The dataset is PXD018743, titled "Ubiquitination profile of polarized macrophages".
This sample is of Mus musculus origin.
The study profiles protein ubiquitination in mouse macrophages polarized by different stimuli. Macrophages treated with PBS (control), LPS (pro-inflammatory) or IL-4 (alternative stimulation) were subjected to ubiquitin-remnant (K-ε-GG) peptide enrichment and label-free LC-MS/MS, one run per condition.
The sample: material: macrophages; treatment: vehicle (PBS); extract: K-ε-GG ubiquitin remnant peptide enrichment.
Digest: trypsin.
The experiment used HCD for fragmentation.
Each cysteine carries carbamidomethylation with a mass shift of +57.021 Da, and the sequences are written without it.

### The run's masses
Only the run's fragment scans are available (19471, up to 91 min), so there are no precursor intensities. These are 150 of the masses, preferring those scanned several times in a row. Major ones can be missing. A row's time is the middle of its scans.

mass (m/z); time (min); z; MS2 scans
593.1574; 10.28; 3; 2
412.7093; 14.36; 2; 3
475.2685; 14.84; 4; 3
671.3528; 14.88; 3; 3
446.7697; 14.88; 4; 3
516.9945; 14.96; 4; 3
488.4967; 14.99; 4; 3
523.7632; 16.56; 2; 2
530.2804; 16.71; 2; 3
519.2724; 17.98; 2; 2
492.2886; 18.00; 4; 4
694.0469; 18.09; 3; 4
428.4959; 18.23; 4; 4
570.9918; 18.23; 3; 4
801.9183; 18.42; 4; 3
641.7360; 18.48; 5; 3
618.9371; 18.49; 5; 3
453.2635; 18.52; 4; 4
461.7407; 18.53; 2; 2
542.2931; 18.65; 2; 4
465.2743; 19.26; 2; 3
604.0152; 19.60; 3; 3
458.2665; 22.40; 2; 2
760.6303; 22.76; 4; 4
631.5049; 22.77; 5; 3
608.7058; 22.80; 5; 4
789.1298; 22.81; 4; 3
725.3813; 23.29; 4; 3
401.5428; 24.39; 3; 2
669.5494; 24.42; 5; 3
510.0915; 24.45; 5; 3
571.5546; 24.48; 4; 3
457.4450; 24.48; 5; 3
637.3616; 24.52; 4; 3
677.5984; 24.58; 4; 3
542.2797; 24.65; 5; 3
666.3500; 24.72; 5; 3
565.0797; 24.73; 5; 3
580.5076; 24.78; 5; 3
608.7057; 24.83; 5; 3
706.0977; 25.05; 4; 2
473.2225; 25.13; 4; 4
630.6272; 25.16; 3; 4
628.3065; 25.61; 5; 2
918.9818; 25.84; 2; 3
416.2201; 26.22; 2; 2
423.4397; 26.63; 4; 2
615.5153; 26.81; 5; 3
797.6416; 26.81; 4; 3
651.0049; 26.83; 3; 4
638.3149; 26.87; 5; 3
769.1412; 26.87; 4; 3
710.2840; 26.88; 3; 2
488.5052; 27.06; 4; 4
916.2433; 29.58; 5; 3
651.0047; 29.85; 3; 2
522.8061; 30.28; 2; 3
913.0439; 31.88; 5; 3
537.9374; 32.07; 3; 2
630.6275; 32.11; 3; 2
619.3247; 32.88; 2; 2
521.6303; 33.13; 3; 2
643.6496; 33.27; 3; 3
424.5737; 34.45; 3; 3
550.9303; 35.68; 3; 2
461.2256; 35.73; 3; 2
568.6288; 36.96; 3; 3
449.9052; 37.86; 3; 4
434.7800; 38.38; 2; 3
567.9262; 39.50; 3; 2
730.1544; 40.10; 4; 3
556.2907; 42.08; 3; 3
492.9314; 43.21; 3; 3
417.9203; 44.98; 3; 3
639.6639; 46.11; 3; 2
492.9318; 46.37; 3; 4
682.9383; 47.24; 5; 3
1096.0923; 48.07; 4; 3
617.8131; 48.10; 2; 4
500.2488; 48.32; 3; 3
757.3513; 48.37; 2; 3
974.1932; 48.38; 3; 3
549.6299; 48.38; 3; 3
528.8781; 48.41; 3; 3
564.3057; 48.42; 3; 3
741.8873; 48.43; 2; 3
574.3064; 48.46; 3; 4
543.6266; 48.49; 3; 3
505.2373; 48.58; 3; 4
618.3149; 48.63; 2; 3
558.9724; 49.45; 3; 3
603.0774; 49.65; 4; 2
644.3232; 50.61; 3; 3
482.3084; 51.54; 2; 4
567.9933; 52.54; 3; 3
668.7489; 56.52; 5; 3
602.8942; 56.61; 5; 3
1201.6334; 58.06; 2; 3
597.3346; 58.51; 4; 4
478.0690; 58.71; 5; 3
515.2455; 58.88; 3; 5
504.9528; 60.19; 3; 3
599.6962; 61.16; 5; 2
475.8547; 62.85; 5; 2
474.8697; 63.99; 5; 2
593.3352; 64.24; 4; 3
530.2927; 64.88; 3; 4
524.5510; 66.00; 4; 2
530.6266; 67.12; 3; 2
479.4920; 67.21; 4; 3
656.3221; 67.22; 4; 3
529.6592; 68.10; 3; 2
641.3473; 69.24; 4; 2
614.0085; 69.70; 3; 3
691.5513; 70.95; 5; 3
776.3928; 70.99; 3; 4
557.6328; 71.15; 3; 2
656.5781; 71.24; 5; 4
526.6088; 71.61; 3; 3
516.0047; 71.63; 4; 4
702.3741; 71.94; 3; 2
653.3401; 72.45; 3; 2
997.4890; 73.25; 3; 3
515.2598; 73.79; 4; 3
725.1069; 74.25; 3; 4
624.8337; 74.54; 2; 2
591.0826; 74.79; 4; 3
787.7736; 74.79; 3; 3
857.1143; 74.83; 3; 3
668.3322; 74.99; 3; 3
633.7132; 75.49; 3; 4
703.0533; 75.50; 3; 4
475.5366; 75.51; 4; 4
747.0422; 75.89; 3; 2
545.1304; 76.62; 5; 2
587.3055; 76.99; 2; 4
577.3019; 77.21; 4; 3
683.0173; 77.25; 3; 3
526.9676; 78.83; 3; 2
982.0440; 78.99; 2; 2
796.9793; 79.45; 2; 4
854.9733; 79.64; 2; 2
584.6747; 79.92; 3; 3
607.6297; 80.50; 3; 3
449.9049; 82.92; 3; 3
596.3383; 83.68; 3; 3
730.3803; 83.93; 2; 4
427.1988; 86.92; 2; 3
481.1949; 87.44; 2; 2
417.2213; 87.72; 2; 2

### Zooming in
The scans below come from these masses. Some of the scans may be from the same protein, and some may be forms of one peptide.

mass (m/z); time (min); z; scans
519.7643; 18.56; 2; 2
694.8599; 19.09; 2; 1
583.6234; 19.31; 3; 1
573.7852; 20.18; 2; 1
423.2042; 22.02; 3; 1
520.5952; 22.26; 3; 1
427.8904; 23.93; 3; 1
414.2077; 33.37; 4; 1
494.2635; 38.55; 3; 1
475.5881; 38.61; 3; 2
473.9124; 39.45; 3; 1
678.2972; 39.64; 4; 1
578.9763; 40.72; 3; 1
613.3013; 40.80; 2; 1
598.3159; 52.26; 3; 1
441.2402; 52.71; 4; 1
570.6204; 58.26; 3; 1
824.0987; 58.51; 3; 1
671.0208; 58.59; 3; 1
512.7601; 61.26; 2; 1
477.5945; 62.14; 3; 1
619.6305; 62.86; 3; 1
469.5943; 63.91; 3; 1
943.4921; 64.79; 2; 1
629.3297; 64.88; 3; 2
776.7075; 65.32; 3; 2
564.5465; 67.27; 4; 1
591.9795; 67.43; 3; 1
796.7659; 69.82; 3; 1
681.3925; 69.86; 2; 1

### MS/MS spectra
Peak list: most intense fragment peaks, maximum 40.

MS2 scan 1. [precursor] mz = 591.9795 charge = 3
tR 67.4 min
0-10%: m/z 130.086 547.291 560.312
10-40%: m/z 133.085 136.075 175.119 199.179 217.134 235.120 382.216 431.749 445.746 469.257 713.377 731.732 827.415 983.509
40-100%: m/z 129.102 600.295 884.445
Plausible peptides:
1. HPKPSPFVGNLMFFR (prob. 0.99)
Ion assignments:
* 175.119 = y1+
* 235.120 = b2+
* 445.746 = b8++
* 469.257 = y3+
* 547.291 = b5+
* 600.295 = y4+
* 713.377 = y5+
* 827.415 = y6+
* 884.445 = y7+
* 983.509 = y8+

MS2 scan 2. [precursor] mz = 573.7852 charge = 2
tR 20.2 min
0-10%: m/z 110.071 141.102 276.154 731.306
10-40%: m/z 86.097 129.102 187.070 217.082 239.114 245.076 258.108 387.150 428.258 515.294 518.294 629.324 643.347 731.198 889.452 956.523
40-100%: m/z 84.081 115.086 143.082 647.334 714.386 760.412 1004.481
Plausible peptides:
1. AADEIEK(gg)EK (prob. 0.99)
Ion assignments:
* 84.081 = immonium K-NH3
* 86.097 = immonium L/I
* 115.086 = a2+
* 129.102 = y1-H2O+
* 143.082 = b2+
* 187.070 = int. AD
* 217.082 = int. DE-CO
* 245.076 = int. DE
* 258.108 = b3+
* 276.154 = y2+
* 387.150 = b4+
* 518.294 = y3+
* 629.324 = y4-H2O+
* 647.334 = y4+
* 760.412 = y5+
* 889.452 = y6+
* 1004.481 = y7+

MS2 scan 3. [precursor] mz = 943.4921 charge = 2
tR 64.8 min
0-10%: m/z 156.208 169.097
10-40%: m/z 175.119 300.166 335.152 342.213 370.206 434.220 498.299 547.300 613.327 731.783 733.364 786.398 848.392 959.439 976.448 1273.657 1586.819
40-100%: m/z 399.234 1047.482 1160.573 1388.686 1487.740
Plausible peptides:
1. GK(gg)VVDLLAQDADIVCR (prob. 0.99)
Ion assignments:
* 175.119 = y1+
* 300.166 = b2+
* 335.152 = y2+
* 342.213 = int. K(gg)V
* 399.234 = b3+
* 434.220 = y3+
* 498.299 = b4+
* 547.300 = y4+
* 613.327 = b5+
* 733.364 = y6+
* 848.392 = y7+
* 976.448 = y8+
* 1047.482 = y9+
* 1160.573 = y10+
* 1273.657 = y11+
* 1388.686 = y12+
* 1487.740 = y13+
* 1586.819 = y14+

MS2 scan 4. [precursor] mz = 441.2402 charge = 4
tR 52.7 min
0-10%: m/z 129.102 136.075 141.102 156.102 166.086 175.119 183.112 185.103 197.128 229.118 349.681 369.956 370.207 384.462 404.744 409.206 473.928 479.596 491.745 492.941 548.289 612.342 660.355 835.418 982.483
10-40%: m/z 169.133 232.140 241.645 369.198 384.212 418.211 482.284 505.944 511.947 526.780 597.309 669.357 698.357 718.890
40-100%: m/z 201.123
Plausible peptides:
1. DLPVK(gg)LFHTDIHGR (prob. 0.99)
Ion assignments:
* 169.133 = int. PV-CO
* 175.119 = y1+
* 185.103 = y3++
* 197.128 = int. PV
* 201.123 = a2+
* 229.118 = b2+
* 232.140 = y2+
* 241.645 = y4++
* 349.681 = y6++
* 369.198 = y3+
* 384.212 = y12++++
* 384.462 = y12++++ iso1
* 409.206 = y7-H2O++
* 418.211 = y7++
* 479.596 = y11+++
* 482.284 = y4+
* 491.745 = y8++
* 511.947 = y12+++
* 548.289 = y9++
* 597.309 = y5+
* 660.355 = y10-H2O++
* 669.357 = y10++
* 698.357 = y6+
* 718.890 = y11++
* 835.418 = y7+
* 982.483 = y8+

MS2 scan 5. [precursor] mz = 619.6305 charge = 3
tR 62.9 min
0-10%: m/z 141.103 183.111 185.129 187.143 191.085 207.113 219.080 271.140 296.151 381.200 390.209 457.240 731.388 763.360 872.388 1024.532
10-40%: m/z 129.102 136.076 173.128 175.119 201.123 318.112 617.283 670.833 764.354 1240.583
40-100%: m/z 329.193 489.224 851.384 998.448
Plausible peptides:
1. ISMADVK(gg)FSFQCPGR (prob. 0.99)
Ion assignments:
* 173.128 = a2+
* 175.119 = y1+
* 183.111 = b2-H2O+
* 191.085 = int. SM-CO
* 201.123 = b2+
* 219.080 = int. SM
* 318.112 = int. MAD
* 329.193 = y3+
* 457.240 = int. DVK(gg)
* 489.224 = y4+
* 617.283 = y5+
* 763.360 = y12++
* 764.354 = y6+
* 851.384 = y7+
* 998.448 = y8+

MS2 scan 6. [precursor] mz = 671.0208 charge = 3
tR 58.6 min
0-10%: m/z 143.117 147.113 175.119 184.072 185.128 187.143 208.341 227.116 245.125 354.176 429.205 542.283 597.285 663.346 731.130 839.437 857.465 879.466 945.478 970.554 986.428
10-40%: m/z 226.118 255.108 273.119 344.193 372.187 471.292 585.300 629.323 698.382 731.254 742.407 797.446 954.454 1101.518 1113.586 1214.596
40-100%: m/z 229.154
Plausible peptides:
1. DKLNNLVLFDK(gg)ATYDK (prob. 0.99)
Ion assignments:
* 147.113 = y1+
* 226.118 = b2-H2O+
* 585.300 = b5+
* 597.285 = y5+
* 698.382 = b6+
* 797.446 = b7+
* 839.437 = y6+
* 954.454 = y7+
* 1101.518 = y8+
* 1214.596 = y9+

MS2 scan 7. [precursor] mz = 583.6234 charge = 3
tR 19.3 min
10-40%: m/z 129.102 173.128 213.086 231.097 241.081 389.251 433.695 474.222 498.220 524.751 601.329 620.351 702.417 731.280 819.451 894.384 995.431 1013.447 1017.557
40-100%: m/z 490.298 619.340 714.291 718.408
Plausible peptides:
1. EESEKEPTTVETK(gg)K (prob. 0.90)
Ion assignments:
* 129.102 = y1-H2O+
* 231.097 = a2+
* 241.081 = b2-H2O+
* 389.251 = y2+
* 474.222 = int. ESEK
* 490.298 = y3+
* 601.329 = y4-H2O+
* 619.340 = y4+
* 714.291 = b6-H2O+
* 718.408 = y5+
* 819.451 = y6+
* 1013.447 = b9-H2O+
* 1017.557 = y8+

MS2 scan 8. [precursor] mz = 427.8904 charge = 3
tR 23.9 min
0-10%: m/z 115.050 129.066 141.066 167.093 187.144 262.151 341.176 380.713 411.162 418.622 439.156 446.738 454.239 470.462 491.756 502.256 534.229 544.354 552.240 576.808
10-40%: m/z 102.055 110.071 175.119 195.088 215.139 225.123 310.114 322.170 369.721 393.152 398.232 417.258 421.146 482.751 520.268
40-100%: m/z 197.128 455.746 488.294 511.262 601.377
Plausible peptides:
1. ELEDGHLAK(gg)R (prob. 0.99)
Ion assignments:
* 102.055 = a1+
* 110.071 = immonium H
* 167.093 = int. GH-CO
* 175.119 = y1+
* 195.088 = int. GH
* 215.139 = a2+
* 225.123 = b2-H2O+
* 310.114 = int. DGH
* 369.721 = y5++
* 398.232 = y6++
* 417.258 = y2+
* 439.156 = int. EDGH
* 446.738 = y7-H2O++
* 455.746 = y7++
* 488.294 = y3+
* 511.262 = y8-H2O++
* 520.268 = y8++
* 576.808 = y9++
* 601.377 = y4+

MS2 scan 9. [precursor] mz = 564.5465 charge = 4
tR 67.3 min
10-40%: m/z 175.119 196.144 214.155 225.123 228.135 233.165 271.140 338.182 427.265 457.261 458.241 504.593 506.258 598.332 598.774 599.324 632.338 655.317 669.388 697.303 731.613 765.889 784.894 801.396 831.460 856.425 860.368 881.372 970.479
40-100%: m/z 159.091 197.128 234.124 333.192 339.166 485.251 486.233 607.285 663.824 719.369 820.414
Plausible peptides:
1. QLNFLAK(gg)LNENHSGELWK (prob. 0.99)
Ion assignments:
* 159.091 = immonium W
* 214.155 = a2+
* 225.123 = b2-NH3+
* 228.135 = int. LN
* 333.192 = y2+
* 338.182 = b3-H2O+
* 339.166 = b3-NH3+
* 427.265 = int. LAK(gg)
* 485.251 = b4-H2O+
* 486.233 = b4-NH3+
* 598.332 = b5-H2O+
* 598.774 = y10-NH3++
* 599.324 = b5-NH3+
* 607.285 = y10++
* 632.338 = y5+
* 655.317 = y11-NH3++
* 663.824 = y11++
* 719.369 = y6+
* 784.894 = y12++
* 820.414 = y13++
* 856.425 = y7+
* 970.479 = y8+

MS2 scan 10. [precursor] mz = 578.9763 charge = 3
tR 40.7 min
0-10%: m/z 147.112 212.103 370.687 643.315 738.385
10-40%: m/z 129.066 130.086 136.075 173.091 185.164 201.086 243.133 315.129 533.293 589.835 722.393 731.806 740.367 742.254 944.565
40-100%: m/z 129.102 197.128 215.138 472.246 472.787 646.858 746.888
Plausible peptides:
1. EIAENITK(gg)HLPNNK (prob. 0.99)
Ion assignments:
* 129.102 = y1-H2O+
* 130.086 = y1-NH3+
* 147.112 = y1+
* 173.091 = int. AE-CO
* 201.086 = int. AE
* 212.103 = int. PN
* 215.138 = a2+
* 243.133 = b2+
* 315.129 = int. AEN
* 472.246 = y4+
* 533.293 = y8++
* 589.835 = y9++
* 646.858 = y10++
* 722.393 = y6+
* 738.385 = y12-NH3++
* 746.888 = y12++

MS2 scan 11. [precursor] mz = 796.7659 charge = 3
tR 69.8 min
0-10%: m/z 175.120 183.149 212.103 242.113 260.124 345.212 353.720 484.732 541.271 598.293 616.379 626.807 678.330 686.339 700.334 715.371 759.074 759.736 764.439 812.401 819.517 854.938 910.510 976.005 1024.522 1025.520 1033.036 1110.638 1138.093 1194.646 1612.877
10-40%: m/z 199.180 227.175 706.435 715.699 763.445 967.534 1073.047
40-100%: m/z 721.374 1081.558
Plausible peptides:
1. ILPNK(gg)NRDELNGFFNTLIR (prob. 0.99)
Ion assignments:
* 175.120 = y1+
* 199.180 = a2+
* 212.103 = int. PN
* 227.175 = b2+
* 616.379 = y5+
* 721.374 = y17+++
* 763.445 = y6+
* 854.938 = y14++
* 910.510 = y7+
* 967.534 = y8+
* 976.005 = y15++
* 1024.522 = y16-NH3++
* 1033.036 = y16++
* 1073.047 = y17-NH3++
* 1081.558 = y9+
* 1138.093 = y18++
* 1194.646 = b9+

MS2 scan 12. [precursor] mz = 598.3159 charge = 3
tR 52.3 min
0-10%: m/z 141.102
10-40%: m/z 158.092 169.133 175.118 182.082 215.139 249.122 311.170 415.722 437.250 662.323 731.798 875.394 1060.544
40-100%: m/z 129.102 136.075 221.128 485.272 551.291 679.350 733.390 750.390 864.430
Plausible peptides:
1. TFK(gg)ELPVNAQNYVR (prob. 0.99)
Ion assignments:
* 136.075 = immonium Y
* 158.092 = y1-NH3+
* 175.118 = y1+
* 221.128 = a2+
* 249.122 = b2+
* 311.170 = int. PVN
* 415.722 = b6++
* 437.250 = y3+
* 485.272 = int. K(gg)EL
* 551.291 = y4+
* 662.323 = y5-NH3+
* 679.350 = y5+
* 733.390 = b5+
* 750.390 = y6+
* 864.430 = y7+
* 1060.544 = y9+

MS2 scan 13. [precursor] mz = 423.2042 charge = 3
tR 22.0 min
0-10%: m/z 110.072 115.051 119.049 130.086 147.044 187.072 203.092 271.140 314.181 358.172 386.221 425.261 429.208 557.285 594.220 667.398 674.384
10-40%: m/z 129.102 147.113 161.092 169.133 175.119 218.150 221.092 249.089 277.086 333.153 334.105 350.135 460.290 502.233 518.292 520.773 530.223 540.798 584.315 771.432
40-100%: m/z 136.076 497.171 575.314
Plausible peptides:
1. YGEM(ox)PVDK(gg)AK (prob. 0.99)
Ion assignments:
* 129.102 = y1-H2O+
* 130.086 = y1-NH3+
* 136.076 = immonium Y
* 147.113 = y1+
* 187.072 = int. GE
* 218.150 = y2+
* 221.092 = b2+
* 249.089 = int. EM(ox)-CO
* 277.086 = int. EM(ox)
* 314.181 = int. K(gg)A
* 334.105 = int. GEM(ox)
* 350.135 = b3+
* 358.172 = int. DK(gg)
* 386.221 = y6++
* 429.208 = int. DK(gg)A
* 460.290 = y3+
* 497.171 = b4+
* 530.223 = b5-CH4SO+
* 575.314 = y4+
* 594.220 = b5+
* 674.384 = y5+
* 771.432 = y6+

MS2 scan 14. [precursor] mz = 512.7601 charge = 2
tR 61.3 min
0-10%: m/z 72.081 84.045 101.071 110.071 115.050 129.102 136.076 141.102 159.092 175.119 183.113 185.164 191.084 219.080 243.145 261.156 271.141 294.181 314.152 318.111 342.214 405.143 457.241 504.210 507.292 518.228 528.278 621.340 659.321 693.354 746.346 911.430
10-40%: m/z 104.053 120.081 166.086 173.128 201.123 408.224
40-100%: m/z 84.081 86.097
Plausible peptides:
1. ISMADVK(gg)F (prob. 0.99)
Ion assignments:
* 72.081 = immonium V
* 86.097 = immonium L/I
* 104.053 = immonium M
* 120.081 = immonium F
* 166.086 = y1+
* 173.128 = a2+
* 183.113 = b2-H2O+
* 191.084 = int. SM-CO
* 201.123 = b2+
* 219.080 = int. SM
* 314.152 = b3-H2O+
* 318.111 = int. MAD
* 342.214 = int. VK(gg)
* 405.143 = int. SMAD
* 408.224 = y2+
* 457.241 = int. DVK(gg)
* 507.292 = y3+
* 518.228 = b5+
* 528.278 = int. ADVK(gg)
* 693.354 = y5+
* 911.430 = y7+

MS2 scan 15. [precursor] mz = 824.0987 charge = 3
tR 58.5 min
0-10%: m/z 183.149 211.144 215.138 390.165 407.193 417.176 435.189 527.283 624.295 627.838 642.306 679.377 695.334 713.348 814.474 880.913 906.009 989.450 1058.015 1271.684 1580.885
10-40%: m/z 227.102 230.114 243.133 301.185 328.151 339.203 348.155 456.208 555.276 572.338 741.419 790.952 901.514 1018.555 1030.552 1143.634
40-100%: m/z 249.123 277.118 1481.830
Plausible peptides:
1. FEASPETQVPLQLESK(gg)SALGPK (prob. 0.99)
Ion assignments:
* 183.149 = int. PL-CO
* 211.144 = int. PL
* 215.138 = int. LE-CO
* 227.102 = int. PE
* 230.114 = int. TQ
* 243.133 = int. LE
* 249.123 = a2+
* 277.118 = b2+
* 301.185 = y3+
* 328.151 = int. PET
* 339.203 = int. PLQ
* 348.155 = b3+
* 407.193 = a4+
* 417.176 = b4-H2O+
* 435.189 = b4+
* 456.208 = int. PETQ
* 555.276 = int. PETQV
* 572.338 = y6+
* 627.838 = y11-NH3++
* 741.419 = y13++
* 790.952 = y14++
* 814.474 = y7+
* 901.514 = y8+
* 989.450 = b9+
* 1018.555 = y18++
* 1030.552 = y9+
* 1143.634 = y10+
* 1271.684 = y11+
* 1481.830 = y13+
* 1580.885 = y14+

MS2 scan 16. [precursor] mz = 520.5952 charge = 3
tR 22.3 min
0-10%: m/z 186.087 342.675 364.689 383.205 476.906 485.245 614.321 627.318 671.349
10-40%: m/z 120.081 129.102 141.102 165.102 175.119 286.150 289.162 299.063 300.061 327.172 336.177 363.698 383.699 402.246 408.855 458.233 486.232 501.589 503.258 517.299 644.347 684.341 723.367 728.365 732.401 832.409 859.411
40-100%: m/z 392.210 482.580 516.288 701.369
Plausible peptides:
1. ERAEK(gg)MGQNLNR (prob. 0.99)
Ion assignments:
* 175.119 = y1+
* 186.087 = int. GQ
* 286.150 = b2+
* 289.162 = y2+
* 342.675 = y6-NH3++
* 364.689 = b5++
* 402.246 = y3+
* 458.233 = a4+
* 486.232 = b4+
* 516.288 = y4+
* 627.318 = y5-NH3+
* 644.347 = y5+
* 684.341 = y6-NH3+
* 701.369 = y6+
* 728.365 = b5+
* 832.409 = y7+
* 859.411 = b6+

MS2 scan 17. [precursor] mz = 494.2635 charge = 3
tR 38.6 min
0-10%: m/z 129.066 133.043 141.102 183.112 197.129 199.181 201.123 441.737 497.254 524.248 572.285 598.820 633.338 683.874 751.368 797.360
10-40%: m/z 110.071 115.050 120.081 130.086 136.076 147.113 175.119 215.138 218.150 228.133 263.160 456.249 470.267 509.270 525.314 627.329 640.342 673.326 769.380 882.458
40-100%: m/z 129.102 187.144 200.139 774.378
Plausible peptides:
1. NLK(gg)ELEDGHLAK (prob. 0.99)
Ion assignments:
* 110.071 = immonium H
* 129.102 = y1-H2O+
* 130.086 = y1-NH3+
* 147.113 = y1+
* 200.139 = a2+
* 201.123 = y2-NH3+
* 218.150 = y2+
* 228.133 = b2+
* 263.160 = y5++
* 441.737 = y8++
* 456.249 = y11+++
* 470.267 = b3+
* 497.254 = y9-H2O++
* 525.314 = y5+
* 627.329 = y10++
* 640.342 = y6+
* 683.874 = y11++
* 751.368 = y7-H2O+
* 769.380 = y7+
* 882.458 = y8+

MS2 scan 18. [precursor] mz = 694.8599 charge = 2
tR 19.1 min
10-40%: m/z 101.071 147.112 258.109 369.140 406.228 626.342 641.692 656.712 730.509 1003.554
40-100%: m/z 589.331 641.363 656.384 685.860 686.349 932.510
Plausible peptides:
1. QEQAGK(gg)NLGTTK (prob. 0.90)
Ion assignments:
* 101.071 = a1+
* 147.112 = y1+
* 258.109 = b2+
* 369.140 = b3-NH3+
* 406.228 = y4+
* 685.860 = precursor-H2O++
* 686.349 = precursor-NH3++
* 932.510 = y8+
* 1003.554 = y9+

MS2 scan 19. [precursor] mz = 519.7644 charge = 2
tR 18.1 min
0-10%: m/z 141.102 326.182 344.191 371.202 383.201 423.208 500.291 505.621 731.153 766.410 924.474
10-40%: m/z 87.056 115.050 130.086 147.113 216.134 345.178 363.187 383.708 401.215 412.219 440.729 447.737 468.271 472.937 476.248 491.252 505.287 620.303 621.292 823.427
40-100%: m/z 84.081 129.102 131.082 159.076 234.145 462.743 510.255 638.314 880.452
Plausible peptides:
1. SAK(gg)QFESK (prob. 0.99)
Ion assignments:
* 84.081 = immonium K-NH3
* 129.102 = y1-H2O+
* 130.086 = y1-NH3+
* 131.082 = a2+
* 147.113 = y1+
* 159.076 = b2+
* 216.134 = y2-H2O+
* 234.145 = y2+
* 345.178 = y3-H2O+
* 363.187 = y3+
* 371.202 = int. K(gg)Q
* 383.201 = b3-H2O+
* 401.215 = b3+
* 440.729 = y6++
* 476.248 = y7++
* 510.255 = y4+
* 620.303 = y5-H2O+
* 621.292 = y5-NH3+
* 638.314 = y5+
* 880.452 = y6+

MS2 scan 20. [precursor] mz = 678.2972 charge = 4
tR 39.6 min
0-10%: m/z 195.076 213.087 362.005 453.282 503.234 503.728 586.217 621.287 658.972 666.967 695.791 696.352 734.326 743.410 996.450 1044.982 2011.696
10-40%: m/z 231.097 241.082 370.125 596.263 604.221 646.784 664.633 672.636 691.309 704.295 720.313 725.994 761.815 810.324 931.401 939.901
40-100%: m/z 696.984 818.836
Plausible peptides:
1. EEEFSPLK(gg)NDDTADRDNPSTCR (prob. 0.99)
Ion assignments:
* 231.097 = a2+
* 241.082 = b2-H2O+
* 370.125 = b3-H2O+
* 453.282 = int. PLK(gg)
* 503.234 = y8++
* 596.263 = y10++
* 604.221 = b5-H2O+
* 621.287 = b15+++
* 646.784 = y11++
* 664.633 = y16+++
* 695.791 = y12-NH3++
* 696.984 = y17+++
* 704.295 = y12++
* 725.994 = y18+++
* 734.326 = y6+
* 761.815 = y13++
* 810.324 = y14-NH3++
* 818.836 = y14++
* 931.401 = b15++
* 939.901 = y15++
* 996.450 = y16++
* 1044.982 = y17++

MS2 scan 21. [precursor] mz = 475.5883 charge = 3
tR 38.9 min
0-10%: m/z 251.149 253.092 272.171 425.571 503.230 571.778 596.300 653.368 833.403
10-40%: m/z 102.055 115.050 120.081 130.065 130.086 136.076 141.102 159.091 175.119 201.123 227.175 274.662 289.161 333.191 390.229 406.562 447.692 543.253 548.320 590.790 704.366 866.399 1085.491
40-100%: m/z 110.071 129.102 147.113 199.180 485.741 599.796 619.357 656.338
Plausible peptides:
1. IILDHEK(gg)EWK (prob. 0.99)
Ion assignments:
* 102.055 = immonium E
* 110.071 = immonium H
* 129.102 = y1-H2O+
* 130.086 = y1-NH3+
* 147.113 = y1+
* 159.091 = immonium W
* 199.180 = a2+
* 227.175 = b2+
* 253.092 = int. DH
* 333.191 = y2+
* 485.741 = y6++
* 543.253 = y7++
* 590.790 = y8-H2O++
* 599.796 = y8++
* 656.338 = y9++
* 704.366 = y4+
* 833.403 = y5+
* 1085.491 = y7+

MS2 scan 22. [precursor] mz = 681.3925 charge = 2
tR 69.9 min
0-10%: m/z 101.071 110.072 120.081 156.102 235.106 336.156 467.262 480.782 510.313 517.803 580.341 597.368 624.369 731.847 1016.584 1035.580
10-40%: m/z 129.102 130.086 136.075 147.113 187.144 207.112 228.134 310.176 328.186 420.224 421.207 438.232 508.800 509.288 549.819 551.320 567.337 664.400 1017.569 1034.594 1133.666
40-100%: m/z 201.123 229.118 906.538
Plausible peptides:
1. DIVQK(gg)LLQYK (prob. 0.99)
Ion assignments:
* 101.071 = immonium Q
* 129.102 = y1-H2O+
* 130.086 = y1-NH3+
* 136.075 = immonium Y
* 147.113 = y1+
* 201.123 = a2+
* 228.134 = int. VQ
* 229.118 = b2+
* 310.176 = y2+
* 328.186 = b3+
* 420.224 = y3-H2O+
* 421.207 = y3-NH3+
* 438.232 = y3+
* 509.288 = y7-NH3++
* 517.803 = y7++
* 551.320 = y4+
* 567.337 = y8++
* 597.368 = int. QK(gg)LL
* 664.400 = y5+
* 906.538 = y6+
* 1017.569 = y7-NH3+
* 1034.594 = y7+
* 1035.580 = b8-NH3+
* 1133.666 = y8+

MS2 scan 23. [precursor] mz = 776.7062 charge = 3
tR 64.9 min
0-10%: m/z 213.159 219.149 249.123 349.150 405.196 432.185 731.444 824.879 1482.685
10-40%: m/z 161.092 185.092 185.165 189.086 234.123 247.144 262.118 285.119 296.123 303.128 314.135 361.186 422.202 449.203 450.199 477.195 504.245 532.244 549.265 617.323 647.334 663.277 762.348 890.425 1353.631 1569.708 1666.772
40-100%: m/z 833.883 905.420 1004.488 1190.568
Plausible peptides:
1. TSNFVIPSEYWVEEK(gg)EEK (prob. 0.98)
Ion assignments:
* 161.092 = a2+
* 185.092 = int. PS
* 185.165 = int. VI-CO
* 189.086 = b2+
* 213.159 = int. VI
* 219.149 = int. FV-CO
* 234.123 = int. NF-CO
* 247.144 = int. FV
* 262.118 = int. NF
* 285.119 = b3-H2O+
* 296.123 = int. PSE-H2O
* 303.128 = b3+
* 314.135 = int. PSE
* 349.150 = int. SNF
* 361.186 = int. NFV
* 405.196 = y3+
* 422.202 = a4+
* 432.185 = b4-H2O+
* 450.199 = b4+
* 477.195 = int. PSEY
* 532.244 = b5-NH3+
* 549.265 = b5+
* 647.334 = y4+
* 663.277 = int. PSEYW
* 762.348 = int. PSEYWV
* 824.879 = y12-H2O++
* 833.883 = y12++
* 890.425 = y13++
* 905.420 = y6+
* 1004.488 = y7+
* 1190.568 = y8+
* 1353.631 = y9+
* 1482.685 = y10+
* 1569.708 = y11+
* 1666.772 = y12+

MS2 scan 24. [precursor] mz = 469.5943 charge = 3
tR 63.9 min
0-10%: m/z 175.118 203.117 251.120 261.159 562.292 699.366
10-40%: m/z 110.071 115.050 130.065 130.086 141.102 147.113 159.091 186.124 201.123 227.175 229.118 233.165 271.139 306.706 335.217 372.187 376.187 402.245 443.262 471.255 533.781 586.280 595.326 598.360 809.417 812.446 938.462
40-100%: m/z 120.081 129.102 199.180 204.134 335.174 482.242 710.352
Plausible peptides:
1. LLK(gg)EVDLFMGK (prob. 0.99)
Ion assignments:
* 120.081 = immonium F
* 129.102 = y1-H2O+
* 130.086 = y1-NH3+
* 147.113 = y1+
* 186.124 = y2-H2O+
* 199.180 = a2+
* 201.123 = int. EV-CO
* 204.134 = y2+
* 227.175 = b2+
* 229.118 = int. EV
* 233.165 = int. LF-CO
* 261.159 = int. LF
* 335.174 = y3+
* 372.187 = int. K(gg)E
* 376.187 = int. DLF
* 471.255 = int. K(gg)EV
* 482.242 = y4+
* 586.280 = int. K(gg)EVD
* 595.326 = y5+
* 598.360 = b4+
* 710.352 = y6+
* 809.417 = y7+
* 812.446 = b6+
* 938.462 = y8+

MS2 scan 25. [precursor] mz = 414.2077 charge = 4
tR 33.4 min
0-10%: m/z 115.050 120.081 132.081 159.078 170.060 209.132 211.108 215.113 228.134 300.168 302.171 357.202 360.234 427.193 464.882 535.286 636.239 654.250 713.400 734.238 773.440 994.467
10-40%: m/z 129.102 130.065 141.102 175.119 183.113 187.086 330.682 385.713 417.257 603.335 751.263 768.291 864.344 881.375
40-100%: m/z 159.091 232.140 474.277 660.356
Plausible peptides:
1. LNENHSGELWK(gg)GR (prob. 0.99)
Ion assignments:
* 159.091 = immonium W
* 175.119 = y1+
* 211.108 = b2-NH3+
* 215.113 = y2-NH3+
* 228.134 = b2+
* 232.140 = y2+
* 300.168 = int. LW
* 330.682 = y4++
* 474.277 = y3+
* 660.356 = y4+
* 773.440 = y5+
* 864.344 = b8-NH3+
* 881.375 = b8+
* 994.467 = b9+

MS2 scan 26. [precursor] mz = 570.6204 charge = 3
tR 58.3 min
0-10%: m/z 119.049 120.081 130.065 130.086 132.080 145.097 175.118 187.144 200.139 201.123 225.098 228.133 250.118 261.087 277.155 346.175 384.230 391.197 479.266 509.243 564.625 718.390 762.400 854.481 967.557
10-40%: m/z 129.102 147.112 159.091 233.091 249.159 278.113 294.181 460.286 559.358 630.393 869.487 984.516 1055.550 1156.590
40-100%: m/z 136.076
Plausible peptides:
1. YNLYTADGK(gg)YIFK (prob. 0.99)
Ion assignments:
* 120.081 = immonium F
* 129.102 = y1-H2O+
* 130.086 = y1-NH3+
* 136.076 = immonium Y
* 147.112 = y1+
* 200.139 = int. NL-CO
* 228.133 = int. NL
* 250.118 = a2+
* 261.087 = b2-NH3+
* 277.155 = y2-NH3+
* 278.113 = b2+
* 294.181 = y2+
* 391.197 = b3+
* 869.487 = y6+
* 984.516 = y7+
* 1055.550 = y8+
* 1156.590 = y9+

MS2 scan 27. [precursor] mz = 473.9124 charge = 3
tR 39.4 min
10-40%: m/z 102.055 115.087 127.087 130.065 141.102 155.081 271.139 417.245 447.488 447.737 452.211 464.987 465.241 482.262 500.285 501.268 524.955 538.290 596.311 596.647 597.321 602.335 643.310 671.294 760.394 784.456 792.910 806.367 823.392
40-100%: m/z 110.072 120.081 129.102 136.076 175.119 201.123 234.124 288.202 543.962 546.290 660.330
Plausible peptides:
1. SK(gg)LGPYNEELR (prob. 0.99)
Ion assignments:
* 102.055 = immonium E
* 136.076 = immonium Y
* 175.119 = y1+
* 288.202 = y2+
* 417.245 = y3+
* 452.211 = y7-NH3++
* 500.285 = b4+
* 546.290 = y4+
* 643.310 = y5-NH3+
* 660.330 = y5+
* 760.394 = b6+
* 806.367 = y6-NH3+
* 823.392 = y6+

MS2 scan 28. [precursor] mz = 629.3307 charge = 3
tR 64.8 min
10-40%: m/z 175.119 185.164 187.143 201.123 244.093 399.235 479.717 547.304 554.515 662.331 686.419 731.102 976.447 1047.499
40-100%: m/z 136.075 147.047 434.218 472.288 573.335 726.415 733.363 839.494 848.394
The same neutral mass as scan 3, in a different charge state and at about the same time. Shared peaks include that scan's b3+, y1+, y3+, y4+, y6+, y7+, y8+ and y9+.
Plausible peptides:
1. GK(gg)VVDLLAQDADIVCR (prob. 0.99)
Ion assignments:
* 175.119 = y1+
* 244.093 = int. QD
* 399.235 = b3+
* 434.218 = y3+
* 547.304 = y4+
* 662.331 = y5+
* 726.415 = b6+
* 733.363 = y6+
* 839.494 = b7+
* 848.394 = y7+
* 976.447 = y8+
* 1047.499 = y9+

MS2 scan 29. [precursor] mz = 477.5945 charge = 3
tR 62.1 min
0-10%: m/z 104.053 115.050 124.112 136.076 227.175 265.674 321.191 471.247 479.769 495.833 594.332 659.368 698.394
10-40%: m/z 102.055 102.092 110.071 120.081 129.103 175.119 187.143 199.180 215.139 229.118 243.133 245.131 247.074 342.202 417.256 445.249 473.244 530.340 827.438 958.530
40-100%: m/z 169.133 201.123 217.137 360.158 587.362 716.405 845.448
Plausible peptides:
1. LMDLLEEGLK(gg)R (prob. 0.99)
Ion assignments:
* 102.055 = immonium E
* 104.053 = immonium M
* 175.119 = y1+
* 199.180 = int. LL-CO
* 201.123 = int. DL-CO
* 215.139 = int. LE-CO
* 217.137 = a2+
* 227.175 = int. LL
* 229.118 = int. DL
* 243.133 = int. LE
* 245.131 = b2+
* 247.074 = int. MD
* 265.674 = y3++
* 342.202 = int. DLL
* 360.158 = b3+
* 417.256 = y2+
* 445.249 = a4+
* 471.247 = int. DLLE
* 473.244 = b4+
* 479.769 = y7++
* 530.340 = y3+
* 587.362 = y4+
* 698.394 = y5-H2O+
* 716.405 = y5+
* 827.438 = y6-H2O+
* 845.448 = y6+
* 958.530 = y7+

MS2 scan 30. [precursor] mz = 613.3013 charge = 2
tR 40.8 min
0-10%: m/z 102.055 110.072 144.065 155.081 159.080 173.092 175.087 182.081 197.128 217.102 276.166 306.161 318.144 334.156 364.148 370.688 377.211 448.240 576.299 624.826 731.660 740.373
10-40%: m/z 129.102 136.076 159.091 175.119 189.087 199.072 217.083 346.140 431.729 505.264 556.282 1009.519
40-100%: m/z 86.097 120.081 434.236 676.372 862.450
Plausible peptides:
1. DTFWK(gg)GTTR (prob. 0.99)
Ion assignments:
* 120.081 = immonium F
* 159.091 = immonium W
* 175.119 = y1+
* 189.087 = a2+
* 199.072 = b2-H2O+
* 217.083 = b2+
* 276.166 = y2+
* 306.161 = int. FW-CO
* 334.156 = int. FW
* 346.140 = b3-H2O+
* 364.148 = b3+
* 377.211 = y3+
* 431.729 = y6++
* 434.236 = y4+
* 505.264 = y7++
* 676.372 = y5+
* 862.450 = y6+
* 1009.519 = y7+

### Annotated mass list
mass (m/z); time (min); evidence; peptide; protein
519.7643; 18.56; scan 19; SAK(gg)QFESK; Mkrn1
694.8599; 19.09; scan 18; QEQAGK(gg)NLGTTK; Adss2
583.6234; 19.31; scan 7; EESEKEPTTVETK(gg)K; Mkrn1
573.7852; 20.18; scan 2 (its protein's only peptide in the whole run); AADEIEK(gg)EK; Otulin (rests on one peptide)
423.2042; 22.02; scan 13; YGEM(ox)PVDK(gg)AK; Ilk
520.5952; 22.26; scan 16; ERAEK(gg)MGQNLNR; Ilk
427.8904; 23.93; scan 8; ELEDGHLAK(gg)R; Nvl
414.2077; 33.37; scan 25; LNENHSGELWK(gg)GR; Ilk
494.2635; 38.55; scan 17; NLK(gg)ELEDGHLAK; Nvl
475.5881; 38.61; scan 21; IILDHEK(gg)EWK; Rars1
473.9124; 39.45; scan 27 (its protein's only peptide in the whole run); SK(gg)LGPYNEELR; Tbcb (rests on one peptide)
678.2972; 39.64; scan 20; EEEFSPLK(gg)NDDTADRDNPSTCR; Uap1l1
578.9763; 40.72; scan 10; EIAENITK(gg)HLPNNK; Rars1
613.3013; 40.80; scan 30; DTFWK(gg)GTTR; Ilk
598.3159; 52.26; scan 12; TFK(gg)ELPVNAQNYVR; Adss2
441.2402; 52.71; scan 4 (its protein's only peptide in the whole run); DLPVK(gg)LFHTDIHGR; Nfam1 (rests on one peptide)
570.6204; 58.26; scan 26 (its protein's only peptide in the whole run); YNLYTADGK(gg)YIFK; Ascc1 (rests on one peptide)
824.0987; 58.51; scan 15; FEASPETQVPLQLESK(gg)SALGPK; Tbxas1
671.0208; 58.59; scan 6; DKLNNLVLFDK(gg)ATYDK; Rps25
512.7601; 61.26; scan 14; ISMADVK(gg)F; Ilk
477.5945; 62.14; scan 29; LMDLLEEGLK(gg)R; Rars1
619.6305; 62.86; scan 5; ISMADVK(gg)FSFQCPGR; Ilk
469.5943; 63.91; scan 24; LLK(gg)EVDLFMGK; Tbxas1
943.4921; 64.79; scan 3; GK(gg)VVDLLAQDADIVCR; Adss2
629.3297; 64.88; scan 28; GK(gg)VVDLLAQDADIVCR; Adss2
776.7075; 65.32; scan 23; TSNFVIPSEYWVEEK(gg)EEK; Mkrn1
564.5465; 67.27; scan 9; QLNFLAK(gg)LNENHSGELWK; Ilk
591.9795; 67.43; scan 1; HPKPSPFVGNLMFFR; Tbxas1
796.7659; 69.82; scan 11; ILPNK(gg)NRDELNGFFNTLIR; Tbxas1
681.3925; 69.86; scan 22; DIVQK(gg)LLQYK; Ilk

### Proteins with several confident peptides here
- Scans 1, 11, 15 and 24: 4 peptides of Thromboxane-A synthase (Tbxas1, P36423). These scans cover residues 46-60, 242-260, 367-377 and 502-523 of its 533 residues.
- Scans 3, 12, 18 and 28: 3 peptides of Adenylosuccinate synthetase isozyme 2 (Adss2, P46664). These scans cover residues 44-59, 152-163 and 417-430 of its 456 residues.
- Scans 5, 9, 13, 14, 16, 22, 25 and 30: 8 peptides of Scaffold protein ILK (Ilk, O55222). These scans cover residues 81-90, 132-141, 150-161, 166-174, 192-211 and 335-349 of its 452 residues.
- Scans 7, 19 and 23: 3 peptides of E3 ubiquitin-protein ligase makorin-1 (Mkrn1, Q9QXP6). These scans cover residues 198-211, 319-326 and 337-354 of its 481 residues.
- Scans 8 and 17: 2 peptides of Nuclear valosin-containing protein-like (Nvl, Q9DBY8). These scans cover residues 74-86 of its 855 residues.
- Scans 10, 21 and 29: 3 peptides of Arginine--tRNA ligase, cytoplasmic (Rars1, Q9D0I9). These scans cover residues 136-149, 462-472 and 564-573 of its 660 residues.